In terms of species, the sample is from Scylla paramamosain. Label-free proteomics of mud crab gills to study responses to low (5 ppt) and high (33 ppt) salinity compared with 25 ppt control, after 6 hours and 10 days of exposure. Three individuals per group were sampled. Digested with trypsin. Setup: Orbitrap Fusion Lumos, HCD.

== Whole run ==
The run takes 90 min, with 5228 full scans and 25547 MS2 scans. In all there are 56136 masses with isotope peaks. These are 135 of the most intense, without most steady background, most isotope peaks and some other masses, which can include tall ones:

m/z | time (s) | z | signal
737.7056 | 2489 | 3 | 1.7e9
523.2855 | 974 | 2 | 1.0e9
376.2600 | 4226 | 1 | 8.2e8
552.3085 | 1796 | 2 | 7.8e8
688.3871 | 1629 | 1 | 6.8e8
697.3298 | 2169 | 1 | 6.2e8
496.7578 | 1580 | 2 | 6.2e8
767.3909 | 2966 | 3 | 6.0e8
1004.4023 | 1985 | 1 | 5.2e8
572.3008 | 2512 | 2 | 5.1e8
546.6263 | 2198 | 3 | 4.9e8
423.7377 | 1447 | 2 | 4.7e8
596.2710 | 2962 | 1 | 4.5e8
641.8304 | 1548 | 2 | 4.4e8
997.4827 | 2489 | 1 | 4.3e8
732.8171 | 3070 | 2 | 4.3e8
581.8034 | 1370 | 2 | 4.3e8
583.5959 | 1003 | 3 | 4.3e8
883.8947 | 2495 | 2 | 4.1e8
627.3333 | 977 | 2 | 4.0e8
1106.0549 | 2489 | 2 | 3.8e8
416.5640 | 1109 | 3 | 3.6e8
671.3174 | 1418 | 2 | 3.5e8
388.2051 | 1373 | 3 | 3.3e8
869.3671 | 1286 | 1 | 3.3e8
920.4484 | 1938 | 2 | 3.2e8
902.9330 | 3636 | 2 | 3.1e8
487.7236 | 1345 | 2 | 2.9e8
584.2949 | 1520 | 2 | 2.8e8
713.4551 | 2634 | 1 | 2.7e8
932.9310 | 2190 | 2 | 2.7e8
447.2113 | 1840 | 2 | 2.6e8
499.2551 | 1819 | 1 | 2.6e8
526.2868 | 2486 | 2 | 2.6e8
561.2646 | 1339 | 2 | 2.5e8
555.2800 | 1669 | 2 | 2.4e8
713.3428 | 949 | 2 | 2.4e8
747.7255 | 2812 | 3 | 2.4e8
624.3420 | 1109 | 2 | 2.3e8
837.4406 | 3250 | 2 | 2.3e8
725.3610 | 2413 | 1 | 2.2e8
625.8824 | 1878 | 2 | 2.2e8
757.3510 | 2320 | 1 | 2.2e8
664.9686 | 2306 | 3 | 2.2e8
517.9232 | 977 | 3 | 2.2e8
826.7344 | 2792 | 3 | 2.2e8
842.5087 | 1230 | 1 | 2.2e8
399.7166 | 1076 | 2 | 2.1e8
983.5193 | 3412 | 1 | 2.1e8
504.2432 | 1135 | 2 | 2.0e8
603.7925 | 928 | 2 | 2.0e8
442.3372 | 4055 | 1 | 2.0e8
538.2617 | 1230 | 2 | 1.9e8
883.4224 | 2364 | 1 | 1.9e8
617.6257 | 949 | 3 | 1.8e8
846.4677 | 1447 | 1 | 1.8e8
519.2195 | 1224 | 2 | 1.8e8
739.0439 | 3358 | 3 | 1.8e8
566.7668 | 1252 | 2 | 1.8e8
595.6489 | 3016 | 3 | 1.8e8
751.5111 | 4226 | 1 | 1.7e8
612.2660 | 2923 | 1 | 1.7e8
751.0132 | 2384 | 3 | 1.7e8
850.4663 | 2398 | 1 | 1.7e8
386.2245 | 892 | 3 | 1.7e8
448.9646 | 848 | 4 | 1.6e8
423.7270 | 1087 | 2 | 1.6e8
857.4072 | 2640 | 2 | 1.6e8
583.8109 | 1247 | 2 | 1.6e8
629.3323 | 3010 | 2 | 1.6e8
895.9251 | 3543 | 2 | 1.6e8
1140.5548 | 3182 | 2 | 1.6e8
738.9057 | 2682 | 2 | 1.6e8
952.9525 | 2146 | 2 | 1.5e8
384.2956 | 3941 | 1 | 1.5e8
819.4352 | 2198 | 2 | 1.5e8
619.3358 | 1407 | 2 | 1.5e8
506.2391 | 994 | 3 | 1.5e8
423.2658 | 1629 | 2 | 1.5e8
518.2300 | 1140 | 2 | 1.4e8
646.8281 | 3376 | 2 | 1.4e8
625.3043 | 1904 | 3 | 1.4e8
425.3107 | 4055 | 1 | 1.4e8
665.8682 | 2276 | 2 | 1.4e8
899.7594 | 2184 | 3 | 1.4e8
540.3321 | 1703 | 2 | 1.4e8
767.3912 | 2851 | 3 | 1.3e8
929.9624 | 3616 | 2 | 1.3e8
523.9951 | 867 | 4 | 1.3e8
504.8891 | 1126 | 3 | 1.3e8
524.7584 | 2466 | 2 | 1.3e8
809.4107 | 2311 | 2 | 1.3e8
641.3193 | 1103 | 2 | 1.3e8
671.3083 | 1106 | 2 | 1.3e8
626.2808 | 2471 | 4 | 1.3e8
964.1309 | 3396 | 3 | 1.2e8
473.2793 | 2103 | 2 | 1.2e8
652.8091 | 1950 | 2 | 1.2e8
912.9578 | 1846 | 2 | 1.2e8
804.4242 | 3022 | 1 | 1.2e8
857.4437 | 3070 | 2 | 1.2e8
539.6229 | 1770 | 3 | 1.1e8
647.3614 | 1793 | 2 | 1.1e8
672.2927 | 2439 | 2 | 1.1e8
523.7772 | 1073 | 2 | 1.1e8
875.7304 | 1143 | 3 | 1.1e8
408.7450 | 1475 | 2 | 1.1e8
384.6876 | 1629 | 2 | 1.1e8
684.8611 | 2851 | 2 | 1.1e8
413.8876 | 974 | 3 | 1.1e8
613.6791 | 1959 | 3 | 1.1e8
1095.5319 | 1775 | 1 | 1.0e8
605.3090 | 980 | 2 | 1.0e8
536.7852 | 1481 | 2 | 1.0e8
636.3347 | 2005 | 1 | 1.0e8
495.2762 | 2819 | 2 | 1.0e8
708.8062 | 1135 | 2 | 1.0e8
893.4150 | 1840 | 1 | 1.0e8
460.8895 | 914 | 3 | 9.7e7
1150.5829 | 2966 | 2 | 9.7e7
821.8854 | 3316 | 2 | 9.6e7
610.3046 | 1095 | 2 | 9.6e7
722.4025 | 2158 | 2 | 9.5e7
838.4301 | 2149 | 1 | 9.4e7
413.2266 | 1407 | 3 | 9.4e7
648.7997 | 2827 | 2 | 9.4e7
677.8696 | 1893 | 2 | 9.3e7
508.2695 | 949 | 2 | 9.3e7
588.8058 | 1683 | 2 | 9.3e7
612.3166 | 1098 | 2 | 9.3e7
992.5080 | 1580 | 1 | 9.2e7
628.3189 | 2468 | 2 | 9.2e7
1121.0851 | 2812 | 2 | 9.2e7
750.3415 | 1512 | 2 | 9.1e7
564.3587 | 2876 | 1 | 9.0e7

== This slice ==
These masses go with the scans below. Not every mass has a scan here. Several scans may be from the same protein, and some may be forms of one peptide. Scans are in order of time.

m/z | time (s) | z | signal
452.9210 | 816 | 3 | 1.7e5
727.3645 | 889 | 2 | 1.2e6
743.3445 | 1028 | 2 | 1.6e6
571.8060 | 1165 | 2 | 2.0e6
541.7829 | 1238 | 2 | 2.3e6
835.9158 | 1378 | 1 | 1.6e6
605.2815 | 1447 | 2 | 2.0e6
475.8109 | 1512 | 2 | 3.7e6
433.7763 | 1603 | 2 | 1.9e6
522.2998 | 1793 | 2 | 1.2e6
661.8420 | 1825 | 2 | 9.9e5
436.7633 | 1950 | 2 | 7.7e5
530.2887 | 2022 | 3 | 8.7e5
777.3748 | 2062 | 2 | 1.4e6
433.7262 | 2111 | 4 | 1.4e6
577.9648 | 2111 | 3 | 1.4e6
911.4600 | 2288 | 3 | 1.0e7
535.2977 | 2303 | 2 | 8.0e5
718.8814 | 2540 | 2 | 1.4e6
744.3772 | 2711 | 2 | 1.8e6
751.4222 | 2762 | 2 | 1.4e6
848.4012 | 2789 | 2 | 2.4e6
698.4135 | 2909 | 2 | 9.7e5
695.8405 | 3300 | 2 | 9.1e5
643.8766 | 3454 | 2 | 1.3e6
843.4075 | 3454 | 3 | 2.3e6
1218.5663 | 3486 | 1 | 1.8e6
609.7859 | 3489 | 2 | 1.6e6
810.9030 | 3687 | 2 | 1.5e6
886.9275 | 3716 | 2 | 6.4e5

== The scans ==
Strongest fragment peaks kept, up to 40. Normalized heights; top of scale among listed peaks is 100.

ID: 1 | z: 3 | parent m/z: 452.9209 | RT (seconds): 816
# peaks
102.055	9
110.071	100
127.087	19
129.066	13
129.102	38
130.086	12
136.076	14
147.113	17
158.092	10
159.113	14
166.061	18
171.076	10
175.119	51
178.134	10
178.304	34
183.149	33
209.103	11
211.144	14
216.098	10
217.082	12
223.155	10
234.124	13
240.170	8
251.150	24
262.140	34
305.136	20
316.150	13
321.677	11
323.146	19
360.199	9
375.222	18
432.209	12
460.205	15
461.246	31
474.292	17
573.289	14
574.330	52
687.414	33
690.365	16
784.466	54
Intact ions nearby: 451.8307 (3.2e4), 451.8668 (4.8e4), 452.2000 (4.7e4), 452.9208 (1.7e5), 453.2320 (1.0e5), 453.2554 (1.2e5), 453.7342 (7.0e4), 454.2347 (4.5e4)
Peak labels:
175.119	y1
360.199	y3
461.246	y4
574.330	y5
687.414	y6
784.466	y7
251.150	b2
573.289	b5
158.092	y1-NH3
223.155	a2
183.149	int(PL-CO)
209.103	int(HA)
211.144	int(PL)
323.146	int(HAN)
460.205	int(HANH)
110.071	Imm-H
Potential peptides: {"LHANHPLLTGQR": 0.99}

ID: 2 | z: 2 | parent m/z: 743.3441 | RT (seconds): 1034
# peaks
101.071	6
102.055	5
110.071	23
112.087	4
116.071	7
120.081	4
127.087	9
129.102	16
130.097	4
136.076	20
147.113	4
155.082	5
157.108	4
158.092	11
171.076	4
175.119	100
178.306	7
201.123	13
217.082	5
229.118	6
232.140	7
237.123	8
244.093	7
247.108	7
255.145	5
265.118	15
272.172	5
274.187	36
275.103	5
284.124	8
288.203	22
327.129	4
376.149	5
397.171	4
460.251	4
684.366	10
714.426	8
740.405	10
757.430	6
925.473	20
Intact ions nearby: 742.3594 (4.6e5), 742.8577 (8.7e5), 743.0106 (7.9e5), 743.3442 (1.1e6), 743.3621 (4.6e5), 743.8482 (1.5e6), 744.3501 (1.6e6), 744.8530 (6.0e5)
Peak labels:
175.119	y1
288.203	y2
684.366	y6
925.473	y9
217.082	b2
157.108	y1-H2O
158.092	y1-NH3
327.129	b3-H2O
397.171	int(PPSD)
101.071	Imm-Q
112.087	Imm-R-NH3
Potential peptides: {"TDQDTPGSPPSDIR": 0.90}

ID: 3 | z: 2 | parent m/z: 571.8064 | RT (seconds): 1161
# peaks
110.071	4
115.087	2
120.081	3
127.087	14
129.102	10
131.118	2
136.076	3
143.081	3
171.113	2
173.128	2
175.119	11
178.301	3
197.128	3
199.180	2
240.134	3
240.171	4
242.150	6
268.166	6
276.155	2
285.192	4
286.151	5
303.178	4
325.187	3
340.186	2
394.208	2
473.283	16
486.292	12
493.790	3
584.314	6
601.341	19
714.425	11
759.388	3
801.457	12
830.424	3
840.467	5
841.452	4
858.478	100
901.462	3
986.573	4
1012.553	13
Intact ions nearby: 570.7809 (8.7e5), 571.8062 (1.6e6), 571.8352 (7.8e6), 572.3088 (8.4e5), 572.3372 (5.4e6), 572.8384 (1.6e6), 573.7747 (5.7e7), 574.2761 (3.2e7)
Peak labels:
276.155	y2
486.292	y4
759.388	y7
830.424	y8
901.462	y9
143.081	b2
242.150	b3
129.102	y1-H2O
115.087	a2
Potential peptides: {"AAVAAASDPLEK": 0.90}

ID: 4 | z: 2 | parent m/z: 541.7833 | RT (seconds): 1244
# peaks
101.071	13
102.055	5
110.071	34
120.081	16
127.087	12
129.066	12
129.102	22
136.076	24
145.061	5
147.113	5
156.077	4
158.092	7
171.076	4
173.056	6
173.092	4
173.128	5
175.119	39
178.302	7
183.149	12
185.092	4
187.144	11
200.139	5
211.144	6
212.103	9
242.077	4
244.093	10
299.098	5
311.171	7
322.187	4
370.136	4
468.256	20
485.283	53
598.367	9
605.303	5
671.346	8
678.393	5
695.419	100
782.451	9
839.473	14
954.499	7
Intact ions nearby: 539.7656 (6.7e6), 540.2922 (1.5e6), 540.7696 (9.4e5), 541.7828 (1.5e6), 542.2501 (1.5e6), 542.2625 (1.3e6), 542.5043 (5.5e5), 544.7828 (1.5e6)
Peak labels:
175.119	y1
485.283	y4
598.367	y5
695.419	y6
782.451	y7
839.473	y8
954.499	y9
129.066	b2
244.093	b3
158.092	y1-NH3
468.256	y4-NH3
678.393	y6-NH3
370.136	b5-H2O
101.071	a2
145.061	int(GS)
173.056	int(DG)
183.149	int(PL-CO)
185.092	int(SP)
211.144	int(PL)
212.103	int(PN)
311.171	int(PNV)
Potential peptides: {"GADGSPLPNVR": 0.99}

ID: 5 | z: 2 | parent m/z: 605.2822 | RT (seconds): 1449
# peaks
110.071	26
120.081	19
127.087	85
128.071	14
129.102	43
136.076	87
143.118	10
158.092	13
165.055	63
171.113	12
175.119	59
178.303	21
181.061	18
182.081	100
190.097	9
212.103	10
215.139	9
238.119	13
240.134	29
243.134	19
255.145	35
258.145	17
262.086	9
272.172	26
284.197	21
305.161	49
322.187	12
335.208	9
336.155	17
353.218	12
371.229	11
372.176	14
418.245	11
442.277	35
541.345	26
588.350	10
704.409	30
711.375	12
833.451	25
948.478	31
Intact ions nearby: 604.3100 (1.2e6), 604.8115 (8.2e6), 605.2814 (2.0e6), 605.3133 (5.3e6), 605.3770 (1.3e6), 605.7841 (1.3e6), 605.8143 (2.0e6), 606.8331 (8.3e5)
Peak labels:
175.119	y1
272.172	y2
442.277	y4
541.345	y5
704.409	y6
833.451	y7
948.478	y8
262.086	b2
158.092	y1-NH3
255.145	y2-NH3
136.076	Imm-Y
Potential peptides: {"NM(+15.99)DEYVGIPR": 0.99}

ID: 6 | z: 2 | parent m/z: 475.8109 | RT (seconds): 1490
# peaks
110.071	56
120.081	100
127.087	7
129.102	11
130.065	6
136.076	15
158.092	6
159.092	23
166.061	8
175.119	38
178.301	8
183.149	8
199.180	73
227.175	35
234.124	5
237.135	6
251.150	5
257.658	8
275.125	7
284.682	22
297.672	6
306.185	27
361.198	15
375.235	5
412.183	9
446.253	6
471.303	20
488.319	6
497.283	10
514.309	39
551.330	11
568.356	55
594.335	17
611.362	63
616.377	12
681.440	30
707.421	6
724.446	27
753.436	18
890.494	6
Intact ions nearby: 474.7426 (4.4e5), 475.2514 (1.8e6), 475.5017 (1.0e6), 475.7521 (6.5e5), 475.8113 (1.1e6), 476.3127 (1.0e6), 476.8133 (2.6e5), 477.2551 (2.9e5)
Peak labels:
175.119	y1
514.309	y4
257.658	y4 2+
611.362	y5
306.185	y5 2+
724.446	y6
227.175	b2
158.092	y1-NH3
497.283	y4-NH3
594.335	y5-NH3
297.672	y5-NH3 2+
707.421	y6-NH3
199.180	a2
Potential peptides: {"IILPPK(+43.01)AR": 0.90}

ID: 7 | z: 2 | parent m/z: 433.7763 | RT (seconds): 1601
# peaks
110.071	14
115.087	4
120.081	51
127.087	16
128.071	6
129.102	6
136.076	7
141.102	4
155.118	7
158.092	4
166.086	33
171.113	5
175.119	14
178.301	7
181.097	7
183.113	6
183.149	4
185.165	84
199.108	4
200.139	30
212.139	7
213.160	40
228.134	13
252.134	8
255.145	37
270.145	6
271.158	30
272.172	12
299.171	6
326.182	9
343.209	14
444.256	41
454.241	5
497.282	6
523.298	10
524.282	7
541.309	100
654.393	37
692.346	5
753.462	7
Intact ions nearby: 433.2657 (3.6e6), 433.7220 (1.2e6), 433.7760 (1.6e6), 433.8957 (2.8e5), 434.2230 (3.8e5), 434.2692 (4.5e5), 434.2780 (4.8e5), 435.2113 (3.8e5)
Peak labels:
175.119	y1
272.172	y2
343.209	y3
444.256	y4
541.309	y5
271.158	y5 2+
654.393	y6
753.462	y7
213.160	b2
158.092	y1-NH3
255.145	y2-NH3
326.182	y3-NH3
523.298	y5-H2O
524.282	y5-NH3
185.165	a2
171.113	int(PT-CO)
181.097	int(PT-H2O)
199.108	int(PT)
252.134	int(PTA-H2O)
270.145	int(PTA)
Potential peptides: {"LVLPTAPR": 0.99}

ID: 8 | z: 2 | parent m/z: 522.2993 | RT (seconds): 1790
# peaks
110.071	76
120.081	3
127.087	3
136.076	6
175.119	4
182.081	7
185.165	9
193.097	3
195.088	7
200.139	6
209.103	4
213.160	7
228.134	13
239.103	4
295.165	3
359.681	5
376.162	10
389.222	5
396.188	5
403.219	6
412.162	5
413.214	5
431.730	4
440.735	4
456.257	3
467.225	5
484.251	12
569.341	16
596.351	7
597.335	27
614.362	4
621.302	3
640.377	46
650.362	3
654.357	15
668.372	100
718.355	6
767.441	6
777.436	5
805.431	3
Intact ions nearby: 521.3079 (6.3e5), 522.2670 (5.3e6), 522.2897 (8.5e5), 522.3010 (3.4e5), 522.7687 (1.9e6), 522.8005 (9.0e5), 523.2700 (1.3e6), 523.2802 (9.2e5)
Peak labels:
175.119	y1
621.302	y5
718.355	y6
359.681	y6 2+
213.160	b2
654.357	y6-CH4SO
767.441	y7-CH4SO
185.165	a2
Potential peptides: {"IVLPGM(+15.99)IER": 0.90}

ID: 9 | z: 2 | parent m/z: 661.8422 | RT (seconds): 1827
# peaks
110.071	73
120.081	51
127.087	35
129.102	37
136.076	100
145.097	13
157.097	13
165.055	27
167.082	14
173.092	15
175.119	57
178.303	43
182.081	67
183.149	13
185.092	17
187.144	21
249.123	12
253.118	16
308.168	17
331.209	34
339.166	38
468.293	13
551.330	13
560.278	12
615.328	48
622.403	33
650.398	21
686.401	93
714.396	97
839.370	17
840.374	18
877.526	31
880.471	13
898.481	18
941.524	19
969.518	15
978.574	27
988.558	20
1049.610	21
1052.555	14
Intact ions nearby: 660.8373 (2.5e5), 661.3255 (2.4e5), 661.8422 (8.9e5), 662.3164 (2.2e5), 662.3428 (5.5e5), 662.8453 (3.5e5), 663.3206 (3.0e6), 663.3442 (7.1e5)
Peak labels:
182.081	y1
253.118	y2
468.293	b4
615.328	b5
714.396	b6
898.481	b8
969.518	b9
551.330	b5-CH4SO
650.398	b6-CH4SO
880.471	b8-H2O
1052.555	b10-H2O
686.401	a6
941.524	a9
136.076	Imm-Y
Potential peptides: {"RPTLM(+15.99)VPSATAY": 0.99}

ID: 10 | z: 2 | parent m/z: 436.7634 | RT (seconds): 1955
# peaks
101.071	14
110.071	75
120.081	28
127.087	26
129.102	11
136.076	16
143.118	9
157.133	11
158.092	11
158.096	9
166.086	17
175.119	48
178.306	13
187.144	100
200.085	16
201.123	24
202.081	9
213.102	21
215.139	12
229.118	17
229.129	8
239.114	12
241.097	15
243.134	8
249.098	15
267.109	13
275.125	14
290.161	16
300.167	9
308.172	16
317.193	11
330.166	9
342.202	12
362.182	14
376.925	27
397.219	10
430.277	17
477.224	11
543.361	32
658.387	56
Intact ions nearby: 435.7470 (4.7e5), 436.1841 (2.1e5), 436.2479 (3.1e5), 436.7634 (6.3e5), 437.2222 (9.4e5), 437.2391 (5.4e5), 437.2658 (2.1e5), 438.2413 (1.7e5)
Peak labels:
175.119	y1
317.193	y3
430.277	y4
543.361	y5
658.387	y6
215.139	b2
330.166	b3
158.092	y1-NH3
229.129	y2-NH3
300.167	y3-NH3
187.144	a2
342.202	int(LDL)
Potential peptides: {"TLDLLAAR": 0.99}

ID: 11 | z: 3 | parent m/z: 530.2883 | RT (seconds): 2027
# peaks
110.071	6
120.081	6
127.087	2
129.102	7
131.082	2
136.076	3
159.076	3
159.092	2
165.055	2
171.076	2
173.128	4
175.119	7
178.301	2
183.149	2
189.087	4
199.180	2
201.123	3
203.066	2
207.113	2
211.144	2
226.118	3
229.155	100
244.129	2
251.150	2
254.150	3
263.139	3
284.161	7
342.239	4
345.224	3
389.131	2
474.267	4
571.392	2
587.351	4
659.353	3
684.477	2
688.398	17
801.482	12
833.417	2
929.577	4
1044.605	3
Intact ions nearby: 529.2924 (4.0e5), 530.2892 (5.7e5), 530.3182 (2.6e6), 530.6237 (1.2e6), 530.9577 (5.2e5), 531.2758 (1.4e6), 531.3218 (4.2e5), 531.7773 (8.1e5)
Peak labels:
175.119	y1
345.224	y3
474.267	y4
587.351	y5
688.398	y6
801.482	y7
929.577	y8
1044.605	y9
659.353	y12 2+
159.076	b2
254.150	b3-H2O
131.082	a2
389.131	int(SDAD)
Potential peptides: {"ASLSDADKITLEVAR": 0.99}

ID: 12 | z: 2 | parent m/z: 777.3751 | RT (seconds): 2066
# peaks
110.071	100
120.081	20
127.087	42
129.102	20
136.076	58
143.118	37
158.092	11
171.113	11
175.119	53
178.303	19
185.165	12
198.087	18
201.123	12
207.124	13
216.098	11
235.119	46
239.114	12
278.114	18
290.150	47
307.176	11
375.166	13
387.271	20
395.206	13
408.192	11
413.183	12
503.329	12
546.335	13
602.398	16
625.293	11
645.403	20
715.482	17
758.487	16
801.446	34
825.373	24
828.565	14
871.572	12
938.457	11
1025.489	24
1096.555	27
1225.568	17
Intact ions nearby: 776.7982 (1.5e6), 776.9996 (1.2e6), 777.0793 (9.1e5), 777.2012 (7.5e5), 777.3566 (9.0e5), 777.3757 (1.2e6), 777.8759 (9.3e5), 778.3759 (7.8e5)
Peak labels:
395.206	y3
625.293	y5
825.373	y7
938.457	y8
1025.489	y9
1225.568	y11
216.098	b2
198.087	b2-H2O
136.076	Imm-Y
Potential peptides: {"QSLEASLAETEGRY": 0.99}

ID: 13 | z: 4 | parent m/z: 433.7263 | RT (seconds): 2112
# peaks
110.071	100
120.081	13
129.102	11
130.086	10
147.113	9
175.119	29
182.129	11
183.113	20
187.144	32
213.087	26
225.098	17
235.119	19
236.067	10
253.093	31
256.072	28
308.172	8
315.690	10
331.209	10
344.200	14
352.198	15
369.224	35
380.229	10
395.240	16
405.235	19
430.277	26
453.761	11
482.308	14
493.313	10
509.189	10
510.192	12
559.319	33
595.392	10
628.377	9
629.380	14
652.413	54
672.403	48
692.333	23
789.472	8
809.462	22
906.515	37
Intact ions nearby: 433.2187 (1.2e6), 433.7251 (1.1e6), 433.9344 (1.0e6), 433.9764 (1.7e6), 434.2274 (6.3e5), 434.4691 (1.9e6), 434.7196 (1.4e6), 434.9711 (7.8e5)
Peak labels:
175.119	y1
331.209	y3
430.277	y4
559.319	y5
672.403	y6
809.462	y7
405.235	y7 2+
906.515	y8
453.761	y8 2+
692.333	b12-H2O 2+
187.144	a2
213.087	int(PD)
225.098	int(DH-CO)
235.119	int(HP)
253.093	int(DH)
110.071	Imm-H
120.081	Imm-F
Potential peptides: {"TLDHPDFPHLEVGVR": 0.99}
Looks chimeric with: QVLGLHGLIPPR (3+), giving y3 369.224, y4 482.308, y5 595.392, y6 652.413, y7 789.472

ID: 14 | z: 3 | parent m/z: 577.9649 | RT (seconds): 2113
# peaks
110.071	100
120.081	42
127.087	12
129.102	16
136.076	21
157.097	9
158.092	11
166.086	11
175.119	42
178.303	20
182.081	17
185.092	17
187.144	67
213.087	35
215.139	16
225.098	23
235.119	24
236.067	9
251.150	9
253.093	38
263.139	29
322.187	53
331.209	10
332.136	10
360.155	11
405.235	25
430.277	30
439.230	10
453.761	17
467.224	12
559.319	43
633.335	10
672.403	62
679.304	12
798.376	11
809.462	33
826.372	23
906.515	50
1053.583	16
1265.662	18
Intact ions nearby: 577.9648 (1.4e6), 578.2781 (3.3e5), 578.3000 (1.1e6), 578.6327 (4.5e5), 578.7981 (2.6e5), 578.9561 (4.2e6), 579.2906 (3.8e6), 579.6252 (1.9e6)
The same neutral mass as scan 13, in a different charge state and at about the same time. The peaks in common include scan 13's y3, y4, y5, y6, y7, y7 2+, y8 and y8 2+.
Peak labels:
175.119	y1
331.209	y3
430.277	y4
559.319	y5
672.403	y6
809.462	y7
405.235	y7 2+
906.515	y8
453.761	y8 2+
1053.583	y9
1265.662	y11
633.335	y11 2+
215.139	b2
467.224	b4
679.304	b6
826.372	b7
158.092	y1-NH3
187.144	a2
439.230	a4
798.376	a7
129.102	int(VG-CO)
157.097	int(VG)
185.092	int(PD-CO)
213.087	int(PD)
225.098	int(DH-CO)
235.119	int(HP)
251.150	int(HL)
253.093	int(DH)
360.155	int(PDF)
110.071	Imm-H
120.081	Imm-F
Potential peptides: {"TLDHPDFPHLEVGVR": 0.99}

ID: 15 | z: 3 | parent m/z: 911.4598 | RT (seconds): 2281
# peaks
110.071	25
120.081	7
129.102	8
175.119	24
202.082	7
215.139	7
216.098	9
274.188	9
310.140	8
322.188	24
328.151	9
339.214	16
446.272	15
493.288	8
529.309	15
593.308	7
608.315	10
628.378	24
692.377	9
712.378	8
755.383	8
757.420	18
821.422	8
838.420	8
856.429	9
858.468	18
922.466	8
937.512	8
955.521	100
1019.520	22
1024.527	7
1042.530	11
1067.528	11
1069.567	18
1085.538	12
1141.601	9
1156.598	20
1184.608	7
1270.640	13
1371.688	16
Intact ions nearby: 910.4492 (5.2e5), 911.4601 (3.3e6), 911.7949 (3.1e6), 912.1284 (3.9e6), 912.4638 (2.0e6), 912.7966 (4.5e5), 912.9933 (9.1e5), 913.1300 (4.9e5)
Peak labels:
175.119	y1
274.188	y2
446.272	y4
593.308	y5
692.377	y6
821.422	y7
922.466	y8
1019.520	y9
322.188	b3
493.288	b4
608.315	b5
755.383	b6
856.429	b7
1085.538	b10
1184.608	b11
529.309	y5-CH4SO
628.378	y6-CH4SO
757.420	y7-CH4SO
858.468	y8-CH4SO
955.521	y9-CH4SO
1069.567	y10-CH4SO
1156.598	y11-CH4SO
1270.640	y12-CH4SO
1371.688	y13-CH4SO
838.420	b7-H2O
1067.528	b10-H2O
202.082	int(NS)
215.139	int(IT)
216.098	int(TN)
310.140	int(PTE-H2O)
328.151	int(PTE)
110.071	Imm-H
120.081	Imm-F
Potential peptides: {"LAHK(+43.01)DFTATGVITNSNPTEVM(+15.99)ATVR": 0.90}

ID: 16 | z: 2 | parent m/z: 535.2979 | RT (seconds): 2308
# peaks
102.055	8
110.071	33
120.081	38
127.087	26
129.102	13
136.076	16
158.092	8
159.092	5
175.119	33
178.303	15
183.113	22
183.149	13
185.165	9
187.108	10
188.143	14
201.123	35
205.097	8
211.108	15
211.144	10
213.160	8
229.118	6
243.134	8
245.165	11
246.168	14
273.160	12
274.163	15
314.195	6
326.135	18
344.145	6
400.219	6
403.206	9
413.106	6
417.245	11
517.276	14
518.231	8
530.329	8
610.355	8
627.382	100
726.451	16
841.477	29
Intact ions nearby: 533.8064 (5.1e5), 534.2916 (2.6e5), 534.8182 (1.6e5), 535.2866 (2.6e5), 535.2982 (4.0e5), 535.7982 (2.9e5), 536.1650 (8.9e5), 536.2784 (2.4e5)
Peak labels:
175.119	y1
417.245	y3
530.329	y4
627.382	y5
314.195	y5 2+
726.451	y6
841.477	y7
229.118	b2
344.145	b3
158.092	y1-NH3
400.219	y3-NH3
610.355	y5-NH3
211.108	b2-H2O
326.135	b3-H2O
102.055	a1
201.123	a2
183.149	int(PI-CO)
211.144	int(PI)
243.134	int(LE)
Potential peptides: {"EVDVPILER": 0.99}

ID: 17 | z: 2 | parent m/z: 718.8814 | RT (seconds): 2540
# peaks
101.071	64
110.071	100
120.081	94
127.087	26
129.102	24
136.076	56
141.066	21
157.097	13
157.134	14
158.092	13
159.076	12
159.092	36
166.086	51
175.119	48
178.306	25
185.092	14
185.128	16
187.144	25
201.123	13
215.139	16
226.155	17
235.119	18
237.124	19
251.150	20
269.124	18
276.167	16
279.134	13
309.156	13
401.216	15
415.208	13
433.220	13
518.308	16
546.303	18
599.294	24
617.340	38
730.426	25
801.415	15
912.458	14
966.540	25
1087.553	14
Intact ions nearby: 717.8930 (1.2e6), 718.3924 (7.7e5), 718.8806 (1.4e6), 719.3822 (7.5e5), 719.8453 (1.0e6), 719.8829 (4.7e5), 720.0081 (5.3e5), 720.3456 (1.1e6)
Peak labels: -
Potential peptides: unidentified

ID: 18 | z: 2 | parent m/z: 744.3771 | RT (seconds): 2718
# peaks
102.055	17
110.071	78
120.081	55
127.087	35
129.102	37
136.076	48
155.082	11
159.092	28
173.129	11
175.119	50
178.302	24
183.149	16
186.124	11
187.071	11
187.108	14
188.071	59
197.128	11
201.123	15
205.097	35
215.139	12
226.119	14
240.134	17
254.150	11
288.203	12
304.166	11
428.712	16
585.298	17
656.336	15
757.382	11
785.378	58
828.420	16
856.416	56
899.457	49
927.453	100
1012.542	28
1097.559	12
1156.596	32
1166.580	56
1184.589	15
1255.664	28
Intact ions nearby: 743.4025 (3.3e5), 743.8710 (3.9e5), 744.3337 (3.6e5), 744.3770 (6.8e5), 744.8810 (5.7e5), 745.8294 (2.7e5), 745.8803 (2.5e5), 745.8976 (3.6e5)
Peak labels:
205.097	y1
304.166	y2
585.298	b5
656.336	b6
785.378	b7
856.416	b8
428.712	b8 2+
927.453	b9
1097.559	b11
1184.589	b12
1166.580	b12-H2O
757.382	a7
828.420	a8
899.457	a9
1156.596	a12
102.055	Imm-E
159.092	Imm-W
Potential peptides: {"LRDAEAEAALGSVW": 0.99}

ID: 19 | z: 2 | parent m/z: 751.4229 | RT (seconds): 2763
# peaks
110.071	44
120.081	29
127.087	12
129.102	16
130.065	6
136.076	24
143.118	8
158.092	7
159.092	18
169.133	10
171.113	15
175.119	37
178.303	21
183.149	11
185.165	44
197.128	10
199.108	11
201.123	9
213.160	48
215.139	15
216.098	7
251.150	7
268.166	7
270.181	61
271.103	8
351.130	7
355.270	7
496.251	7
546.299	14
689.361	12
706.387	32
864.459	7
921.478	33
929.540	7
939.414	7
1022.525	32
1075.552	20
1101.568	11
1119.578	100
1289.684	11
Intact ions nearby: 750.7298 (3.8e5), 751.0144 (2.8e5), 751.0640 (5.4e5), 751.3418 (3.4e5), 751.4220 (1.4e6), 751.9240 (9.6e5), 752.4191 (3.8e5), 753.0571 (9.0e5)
Peak labels:
175.119	y1
496.251	y4
706.387	y6
864.459	y8
921.478	y9
1022.525	y10
1119.578	y11
1289.684	y13
213.160	b2
270.181	b3
158.092	y1-NH3
689.361	y6-NH3
1101.568	y11-H2O
185.165	a2
143.118	int(LG-CO)
171.113	int(LG)
199.108	int(PT)
216.098	int(TGG)
268.166	int(GLP)
136.076	Imm-Y
Potential peptides: {"VLGLPTGGTPLGTYR": 0.99}

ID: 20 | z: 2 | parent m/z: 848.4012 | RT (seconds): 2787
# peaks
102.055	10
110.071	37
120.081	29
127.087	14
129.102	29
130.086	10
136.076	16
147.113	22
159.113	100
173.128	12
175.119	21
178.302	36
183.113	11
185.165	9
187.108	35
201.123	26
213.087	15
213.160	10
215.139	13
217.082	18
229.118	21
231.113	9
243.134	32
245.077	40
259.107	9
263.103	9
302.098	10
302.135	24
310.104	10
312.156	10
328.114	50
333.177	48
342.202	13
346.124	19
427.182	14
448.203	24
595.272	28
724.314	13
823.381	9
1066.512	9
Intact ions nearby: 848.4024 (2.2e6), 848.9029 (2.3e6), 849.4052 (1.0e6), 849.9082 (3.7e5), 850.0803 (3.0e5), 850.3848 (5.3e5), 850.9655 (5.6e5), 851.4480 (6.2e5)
Peak labels:
147.113	y1
333.177	y3
448.203	y4
595.272	y5
724.314	y6
823.381	y7
187.108	b2
302.135	b3
129.102	y1-H2O
130.086	y1-NH3
159.113	a2
302.098	int(DGE)
328.114	int(DET-H2O)
342.202	int(VLE)
346.124	int(DET)
102.055	Imm-E
120.081	Imm-F
Potential peptides: {"SVDETVLEVEFDGEK": 0.99}

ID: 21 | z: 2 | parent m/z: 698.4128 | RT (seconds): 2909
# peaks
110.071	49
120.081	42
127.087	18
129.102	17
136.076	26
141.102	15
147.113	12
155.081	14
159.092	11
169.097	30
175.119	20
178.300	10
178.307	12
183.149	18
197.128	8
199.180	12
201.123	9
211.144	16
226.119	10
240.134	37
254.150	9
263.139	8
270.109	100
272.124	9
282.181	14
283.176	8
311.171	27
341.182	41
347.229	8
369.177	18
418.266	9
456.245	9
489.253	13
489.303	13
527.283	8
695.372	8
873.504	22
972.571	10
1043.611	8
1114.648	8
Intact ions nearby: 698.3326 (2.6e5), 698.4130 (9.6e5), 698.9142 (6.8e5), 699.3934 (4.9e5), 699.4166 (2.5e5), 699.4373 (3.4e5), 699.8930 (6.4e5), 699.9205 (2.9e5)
Peak labels:
147.113	y1
347.229	y3
418.266	y4
489.303	y5
873.504	y9
972.571	y10
1043.611	y11
1114.648	y12
211.144	b2
282.181	b3
695.372	b8
129.102	y1-H2O
183.149	a2
Potential peptides: {"LPAAAVGDIVAATVK": 0.99}

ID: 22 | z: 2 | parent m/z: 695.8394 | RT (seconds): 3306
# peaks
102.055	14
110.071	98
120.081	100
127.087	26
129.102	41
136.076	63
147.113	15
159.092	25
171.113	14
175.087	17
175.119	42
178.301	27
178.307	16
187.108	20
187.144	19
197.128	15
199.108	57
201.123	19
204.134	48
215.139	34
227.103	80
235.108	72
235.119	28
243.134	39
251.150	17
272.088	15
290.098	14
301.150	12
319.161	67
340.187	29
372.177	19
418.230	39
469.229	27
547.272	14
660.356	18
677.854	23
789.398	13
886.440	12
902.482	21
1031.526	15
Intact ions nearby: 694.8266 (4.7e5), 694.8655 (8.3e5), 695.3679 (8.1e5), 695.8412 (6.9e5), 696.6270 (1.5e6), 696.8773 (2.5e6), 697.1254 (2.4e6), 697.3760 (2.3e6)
Peak labels:
147.113	y1
204.134	y2
319.161	y3
418.230	y4
547.272	y5
660.356	y6
789.398	y7
902.482	y8
1031.526	y9
129.102	y1-H2O
187.108	y2-NH3
301.150	y3-H2O
235.108	a2
340.187	int(PEL)
372.177	int(ELE)
469.229	int(PELE)
102.055	Imm-E
120.081	Imm-F
Potential peptides: {"DFPELELEVN(+0.98)GK": 0.99}

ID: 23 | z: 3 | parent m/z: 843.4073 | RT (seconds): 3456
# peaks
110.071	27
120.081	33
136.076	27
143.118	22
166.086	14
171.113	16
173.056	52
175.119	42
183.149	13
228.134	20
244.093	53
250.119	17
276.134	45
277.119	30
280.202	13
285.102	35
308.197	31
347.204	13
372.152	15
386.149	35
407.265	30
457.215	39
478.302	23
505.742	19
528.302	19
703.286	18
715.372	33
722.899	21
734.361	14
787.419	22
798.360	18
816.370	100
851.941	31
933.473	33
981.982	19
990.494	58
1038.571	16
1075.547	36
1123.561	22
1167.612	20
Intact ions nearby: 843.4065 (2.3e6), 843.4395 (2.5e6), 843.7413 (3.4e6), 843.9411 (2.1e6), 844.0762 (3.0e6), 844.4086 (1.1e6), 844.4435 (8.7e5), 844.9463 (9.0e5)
Peak labels:
175.119	y1
347.204	y3
173.056	b2
244.093	b3
372.152	b5
715.372	y7-CH4SO
120.081	Imm-F
136.076	Imm-Y
Potential peptides: {"DGAAGINYEEFLEALRPSM(+15.99)TATR": 0.60}

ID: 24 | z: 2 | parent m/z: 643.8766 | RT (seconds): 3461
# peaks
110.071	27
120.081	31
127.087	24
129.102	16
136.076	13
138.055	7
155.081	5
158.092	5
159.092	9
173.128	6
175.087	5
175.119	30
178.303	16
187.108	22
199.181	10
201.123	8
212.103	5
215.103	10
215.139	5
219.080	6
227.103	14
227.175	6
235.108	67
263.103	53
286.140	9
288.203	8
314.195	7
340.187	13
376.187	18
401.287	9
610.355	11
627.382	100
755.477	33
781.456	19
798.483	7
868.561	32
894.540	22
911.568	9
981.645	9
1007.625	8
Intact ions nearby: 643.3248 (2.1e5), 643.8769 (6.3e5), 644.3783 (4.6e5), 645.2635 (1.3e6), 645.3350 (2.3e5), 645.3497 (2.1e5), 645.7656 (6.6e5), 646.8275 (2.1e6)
Peak labels:
175.119	y1
288.203	y2
401.287	y3
627.382	y5
314.195	y5 2+
798.483	y6
911.568	y7
263.103	b2
376.187	b3
158.092	y1-NH3
610.355	y5-NH3
781.456	y6-NH3
894.540	y7-NH3
1007.625	y8-NH3
235.108	a2
199.181	int(LL-CO)
227.103	int(PE)
227.175	int(LL)
340.187	int(PEI)
120.081	Imm-F
Potential peptides: {"DFLLK(+43.01)PEILR": 0.90}

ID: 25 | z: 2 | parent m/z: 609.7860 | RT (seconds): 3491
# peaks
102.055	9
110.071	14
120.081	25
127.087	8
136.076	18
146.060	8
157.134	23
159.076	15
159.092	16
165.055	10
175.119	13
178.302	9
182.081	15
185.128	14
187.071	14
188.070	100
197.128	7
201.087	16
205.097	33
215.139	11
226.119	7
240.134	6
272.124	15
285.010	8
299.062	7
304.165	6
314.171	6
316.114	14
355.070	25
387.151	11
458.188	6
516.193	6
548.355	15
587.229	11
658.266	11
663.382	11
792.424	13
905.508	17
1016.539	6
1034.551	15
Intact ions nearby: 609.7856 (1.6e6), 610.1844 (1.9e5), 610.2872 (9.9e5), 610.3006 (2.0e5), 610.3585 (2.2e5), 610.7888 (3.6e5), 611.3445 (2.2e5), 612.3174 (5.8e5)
Against scan 18, the neutral mass is about 269.18 Da lighter. The peaks in common include scan 18's y1 and y2. Shifted by that mass: that scan's b5 to 316.114 (b3 here), b6 to 387.151 (b4 here), b7 to 516.193 (b5 here), b8 to 587.229 (b6 here), b9 to 658.266 (b7 here).
Peak labels:
205.097	y1
304.165	y2
187.071	b2
316.114	b3
387.151	b4
516.193	b5
587.229	b6
658.266	b7
159.076	a2
272.124	int(AEA)
102.055	Imm-E
159.092	Imm-W
Potential peptides: {"DAEAEAALGSVW": 0.99}

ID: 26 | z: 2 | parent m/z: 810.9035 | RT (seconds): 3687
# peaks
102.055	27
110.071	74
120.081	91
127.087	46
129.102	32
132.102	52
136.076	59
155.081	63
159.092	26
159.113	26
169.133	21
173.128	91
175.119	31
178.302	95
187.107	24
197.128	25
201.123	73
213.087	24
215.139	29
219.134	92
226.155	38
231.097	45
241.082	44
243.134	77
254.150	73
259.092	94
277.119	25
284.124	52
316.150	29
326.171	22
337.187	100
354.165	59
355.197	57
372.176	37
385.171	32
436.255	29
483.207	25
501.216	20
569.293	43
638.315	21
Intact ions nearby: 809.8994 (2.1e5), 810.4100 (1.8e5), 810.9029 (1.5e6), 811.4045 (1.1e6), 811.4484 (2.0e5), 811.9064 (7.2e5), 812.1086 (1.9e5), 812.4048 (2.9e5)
Peak labels:
132.102	y1
219.134	y2
259.092	b2
372.176	b3
501.216	b4
201.123	y2-H2O
241.082	b2-H2O
354.165	b3-H2O
483.207	b4-H2O
102.055	a1
231.097	a2
254.150	int(PGV)
316.150	int(TVD)
355.197	int(PGVT)
569.293	int(PGVTVD)
120.081	Imm-F
Potential peptides: {"EELEFPGVTVDSVSL": 0.90}

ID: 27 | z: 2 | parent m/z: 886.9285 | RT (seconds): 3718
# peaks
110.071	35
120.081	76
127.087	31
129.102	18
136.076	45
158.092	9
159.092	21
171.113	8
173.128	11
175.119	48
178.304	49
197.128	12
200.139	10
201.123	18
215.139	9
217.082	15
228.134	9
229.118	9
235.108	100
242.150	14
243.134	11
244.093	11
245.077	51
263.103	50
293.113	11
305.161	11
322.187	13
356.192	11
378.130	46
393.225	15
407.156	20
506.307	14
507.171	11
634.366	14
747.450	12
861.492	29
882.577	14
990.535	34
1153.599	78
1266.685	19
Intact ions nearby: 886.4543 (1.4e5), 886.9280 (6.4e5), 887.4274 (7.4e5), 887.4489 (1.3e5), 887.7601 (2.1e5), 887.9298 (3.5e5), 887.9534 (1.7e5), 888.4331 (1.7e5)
Peak labels:
175.119	y1
322.187	y2
393.225	y3
506.307	y4
634.366	y5
747.450	y6
861.492	y7
990.535	y8
1153.599	y9
1266.685	y10
263.103	b2
378.130	b3
507.171	b4
158.092	y1-NH3
305.161	y2-NH3
235.108	a2
200.139	int(NI-CO)
215.139	int(EI-CO)
217.082	int(DE-CO)
228.134	int(NI)
242.150	int(IQ)
243.134	int(EI)
244.093	int(EN)
245.077	int(DE)
293.113	int(YE)
356.192	int(NIQ)
407.156	int(YEN)
120.081	Imm-F
136.076	Imm-Y
Potential peptides: {"DFDEIYENIQLAFR": 0.99}

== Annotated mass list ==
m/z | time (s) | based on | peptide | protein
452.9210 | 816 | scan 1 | LHANHPLLTGQR | H(+)-transporting two-sector ATPase (A0AAW0TBR7)
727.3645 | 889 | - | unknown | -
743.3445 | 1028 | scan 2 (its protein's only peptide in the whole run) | TDQDTPGSPPSDIR | protein-tyrosine-phosphatase (A0AAW0UXT5) (rests on one peptide)
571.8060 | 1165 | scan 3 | AAVAAASDPLEK | EF-hand domain-containing protein (A0AAW0SU72)
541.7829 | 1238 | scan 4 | GADGSPLPNVR | Peroxinectin (A0AAW0SLS0)
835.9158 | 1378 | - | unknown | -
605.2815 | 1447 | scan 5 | NM(+15.99)DEYVGIPR | Glucosamine-6-phosphate isomerase (A0AAW0TZY7)
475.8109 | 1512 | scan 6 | IILPPK(+43.01)AR | H(+)-transporting two-sector ATPase (A0AAW0TBR7)
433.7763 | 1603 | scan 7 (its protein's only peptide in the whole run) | LVLPTAPR | RRM domain-containing protein (A0AAW0TZ54) (rests on one peptide)
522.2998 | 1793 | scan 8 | IVLPGM(+15.99)IER | Uncharacterized protein (A0AAW0SJK1)
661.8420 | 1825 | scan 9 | RPTLM(+15.99)VPSATAY | Uncharacterized protein (A0AAW0SJK1)
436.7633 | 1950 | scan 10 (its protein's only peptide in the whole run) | TLDLLAAR | Probable 26S proteasome non-ATPase regulatory subunit 3 (A0AAW0UWL2) (rests on one peptide)
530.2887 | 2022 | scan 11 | ASLSDADKITLEVAR | H(+)-transporting two-sector ATPase (A0AAW0TBR7)
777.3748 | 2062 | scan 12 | QSLEASLAETEGRY | KRT10 of Homo sapiens (or a close relative), a contaminant
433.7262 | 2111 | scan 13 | TLDHPDFPHLEVGVR | Peptidase S1 domain-containing protein (A0AAW0UPB3)
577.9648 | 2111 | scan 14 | TLDHPDFPHLEVGVR | Peptidase S1 domain-containing protein (A0AAW0UPB3)
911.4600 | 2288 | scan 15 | LAHK(+43.01)DFTATGVITNSNPTEVM(+15.99)ATVR | Tyrosinase copper-binding domain-containing protein (A0AAW0T3R8)
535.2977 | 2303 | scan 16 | EVDVPILER | Peptidase S1 domain-containing protein (A0AAW0UPB3)
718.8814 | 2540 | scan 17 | unknown | -
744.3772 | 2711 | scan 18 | LRDAEAEAALGSVW | H(+)-transporting two-sector ATPase (A0AAW0TBR7)
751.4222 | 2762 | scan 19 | VLGLPTGGTPLGTYR | Glucosamine-6-phosphate isomerase (A0AAW0TZY7)
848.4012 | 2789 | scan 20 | SVDETVLEVEFDGEK | H(+)-transporting two-sector ATPase (A0AAW0TBR7)
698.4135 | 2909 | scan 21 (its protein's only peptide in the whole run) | LPAAAVGDIVAATVK | Large ribosomal subunit protein uL14 (A0AAW0T914) (rests on one peptide)
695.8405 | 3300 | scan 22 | DFPELELEVN(+0.98)GK | H(+)-transporting two-sector ATPase (A0AAW0TBR7)
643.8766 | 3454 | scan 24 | DFLLK(+43.01)PEILR | RNA helicase (A0AAW0SVN4)
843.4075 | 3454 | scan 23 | DGAAGINYEEFLEALRPSM(+15.99)TATR (uncertain) | EF-hand domain-containing protein (A0AAW0SU72), if the peptide is right
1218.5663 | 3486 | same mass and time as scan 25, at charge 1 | DAEAEAALGSVW | H(+)-transporting two-sector ATPase (A0AAW0TBR7)
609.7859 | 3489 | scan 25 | DAEAEAALGSVW | H(+)-transporting two-sector ATPase (A0AAW0TBR7)
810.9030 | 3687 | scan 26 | EELEFPGVTVDSVSL | Tyrosinase copper-binding domain-containing protein (A0AAW0T3R8)
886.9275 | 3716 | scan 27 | DFDEIYENIQLAFR | H(+)-transporting two-sector ATPase (A0AAW0TBR7)

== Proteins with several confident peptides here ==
- Scans 1, 6, 11, 18, 20, 22, 25 and 27: 8 peptides of H(+)-transporting two-sector ATPase (O3P69_014476, A0AAW0TBR7). These scans cover residues 14-27, 154-161, 174-188, 209-220, 278-289, 487-501 and 588-601 of its 605 residues.
- Scans 5 and 19: 2 peptides of Glucosamine-6-phosphate isomerase (O3P69_013389, A0AAW0TZY7). These scans cover residues 100-114 and 134-143 of its 343 residues.
- Scans 8 and 9: 2 peptides of Uncharacterized protein (O3P69_020325, A0AAW0SJK1). These scans cover residues 166-174 and 239-250 of its 314 residues.
- Scans 13, 14 and 16: 2 peptides of Peptidase S1 domain-containing protein (O3P69_001225, A0AAW0UPB3). These scans cover residues 196-210 and 283-291 of its 380 residues.
- Scans 15 and 26: 2 peptides of Tyrosinase copper-binding domain-containing protein (O3P69_015327, A0AAW0T3R8). These scans cover residues 427-441 and 478-502 of its 677 residues.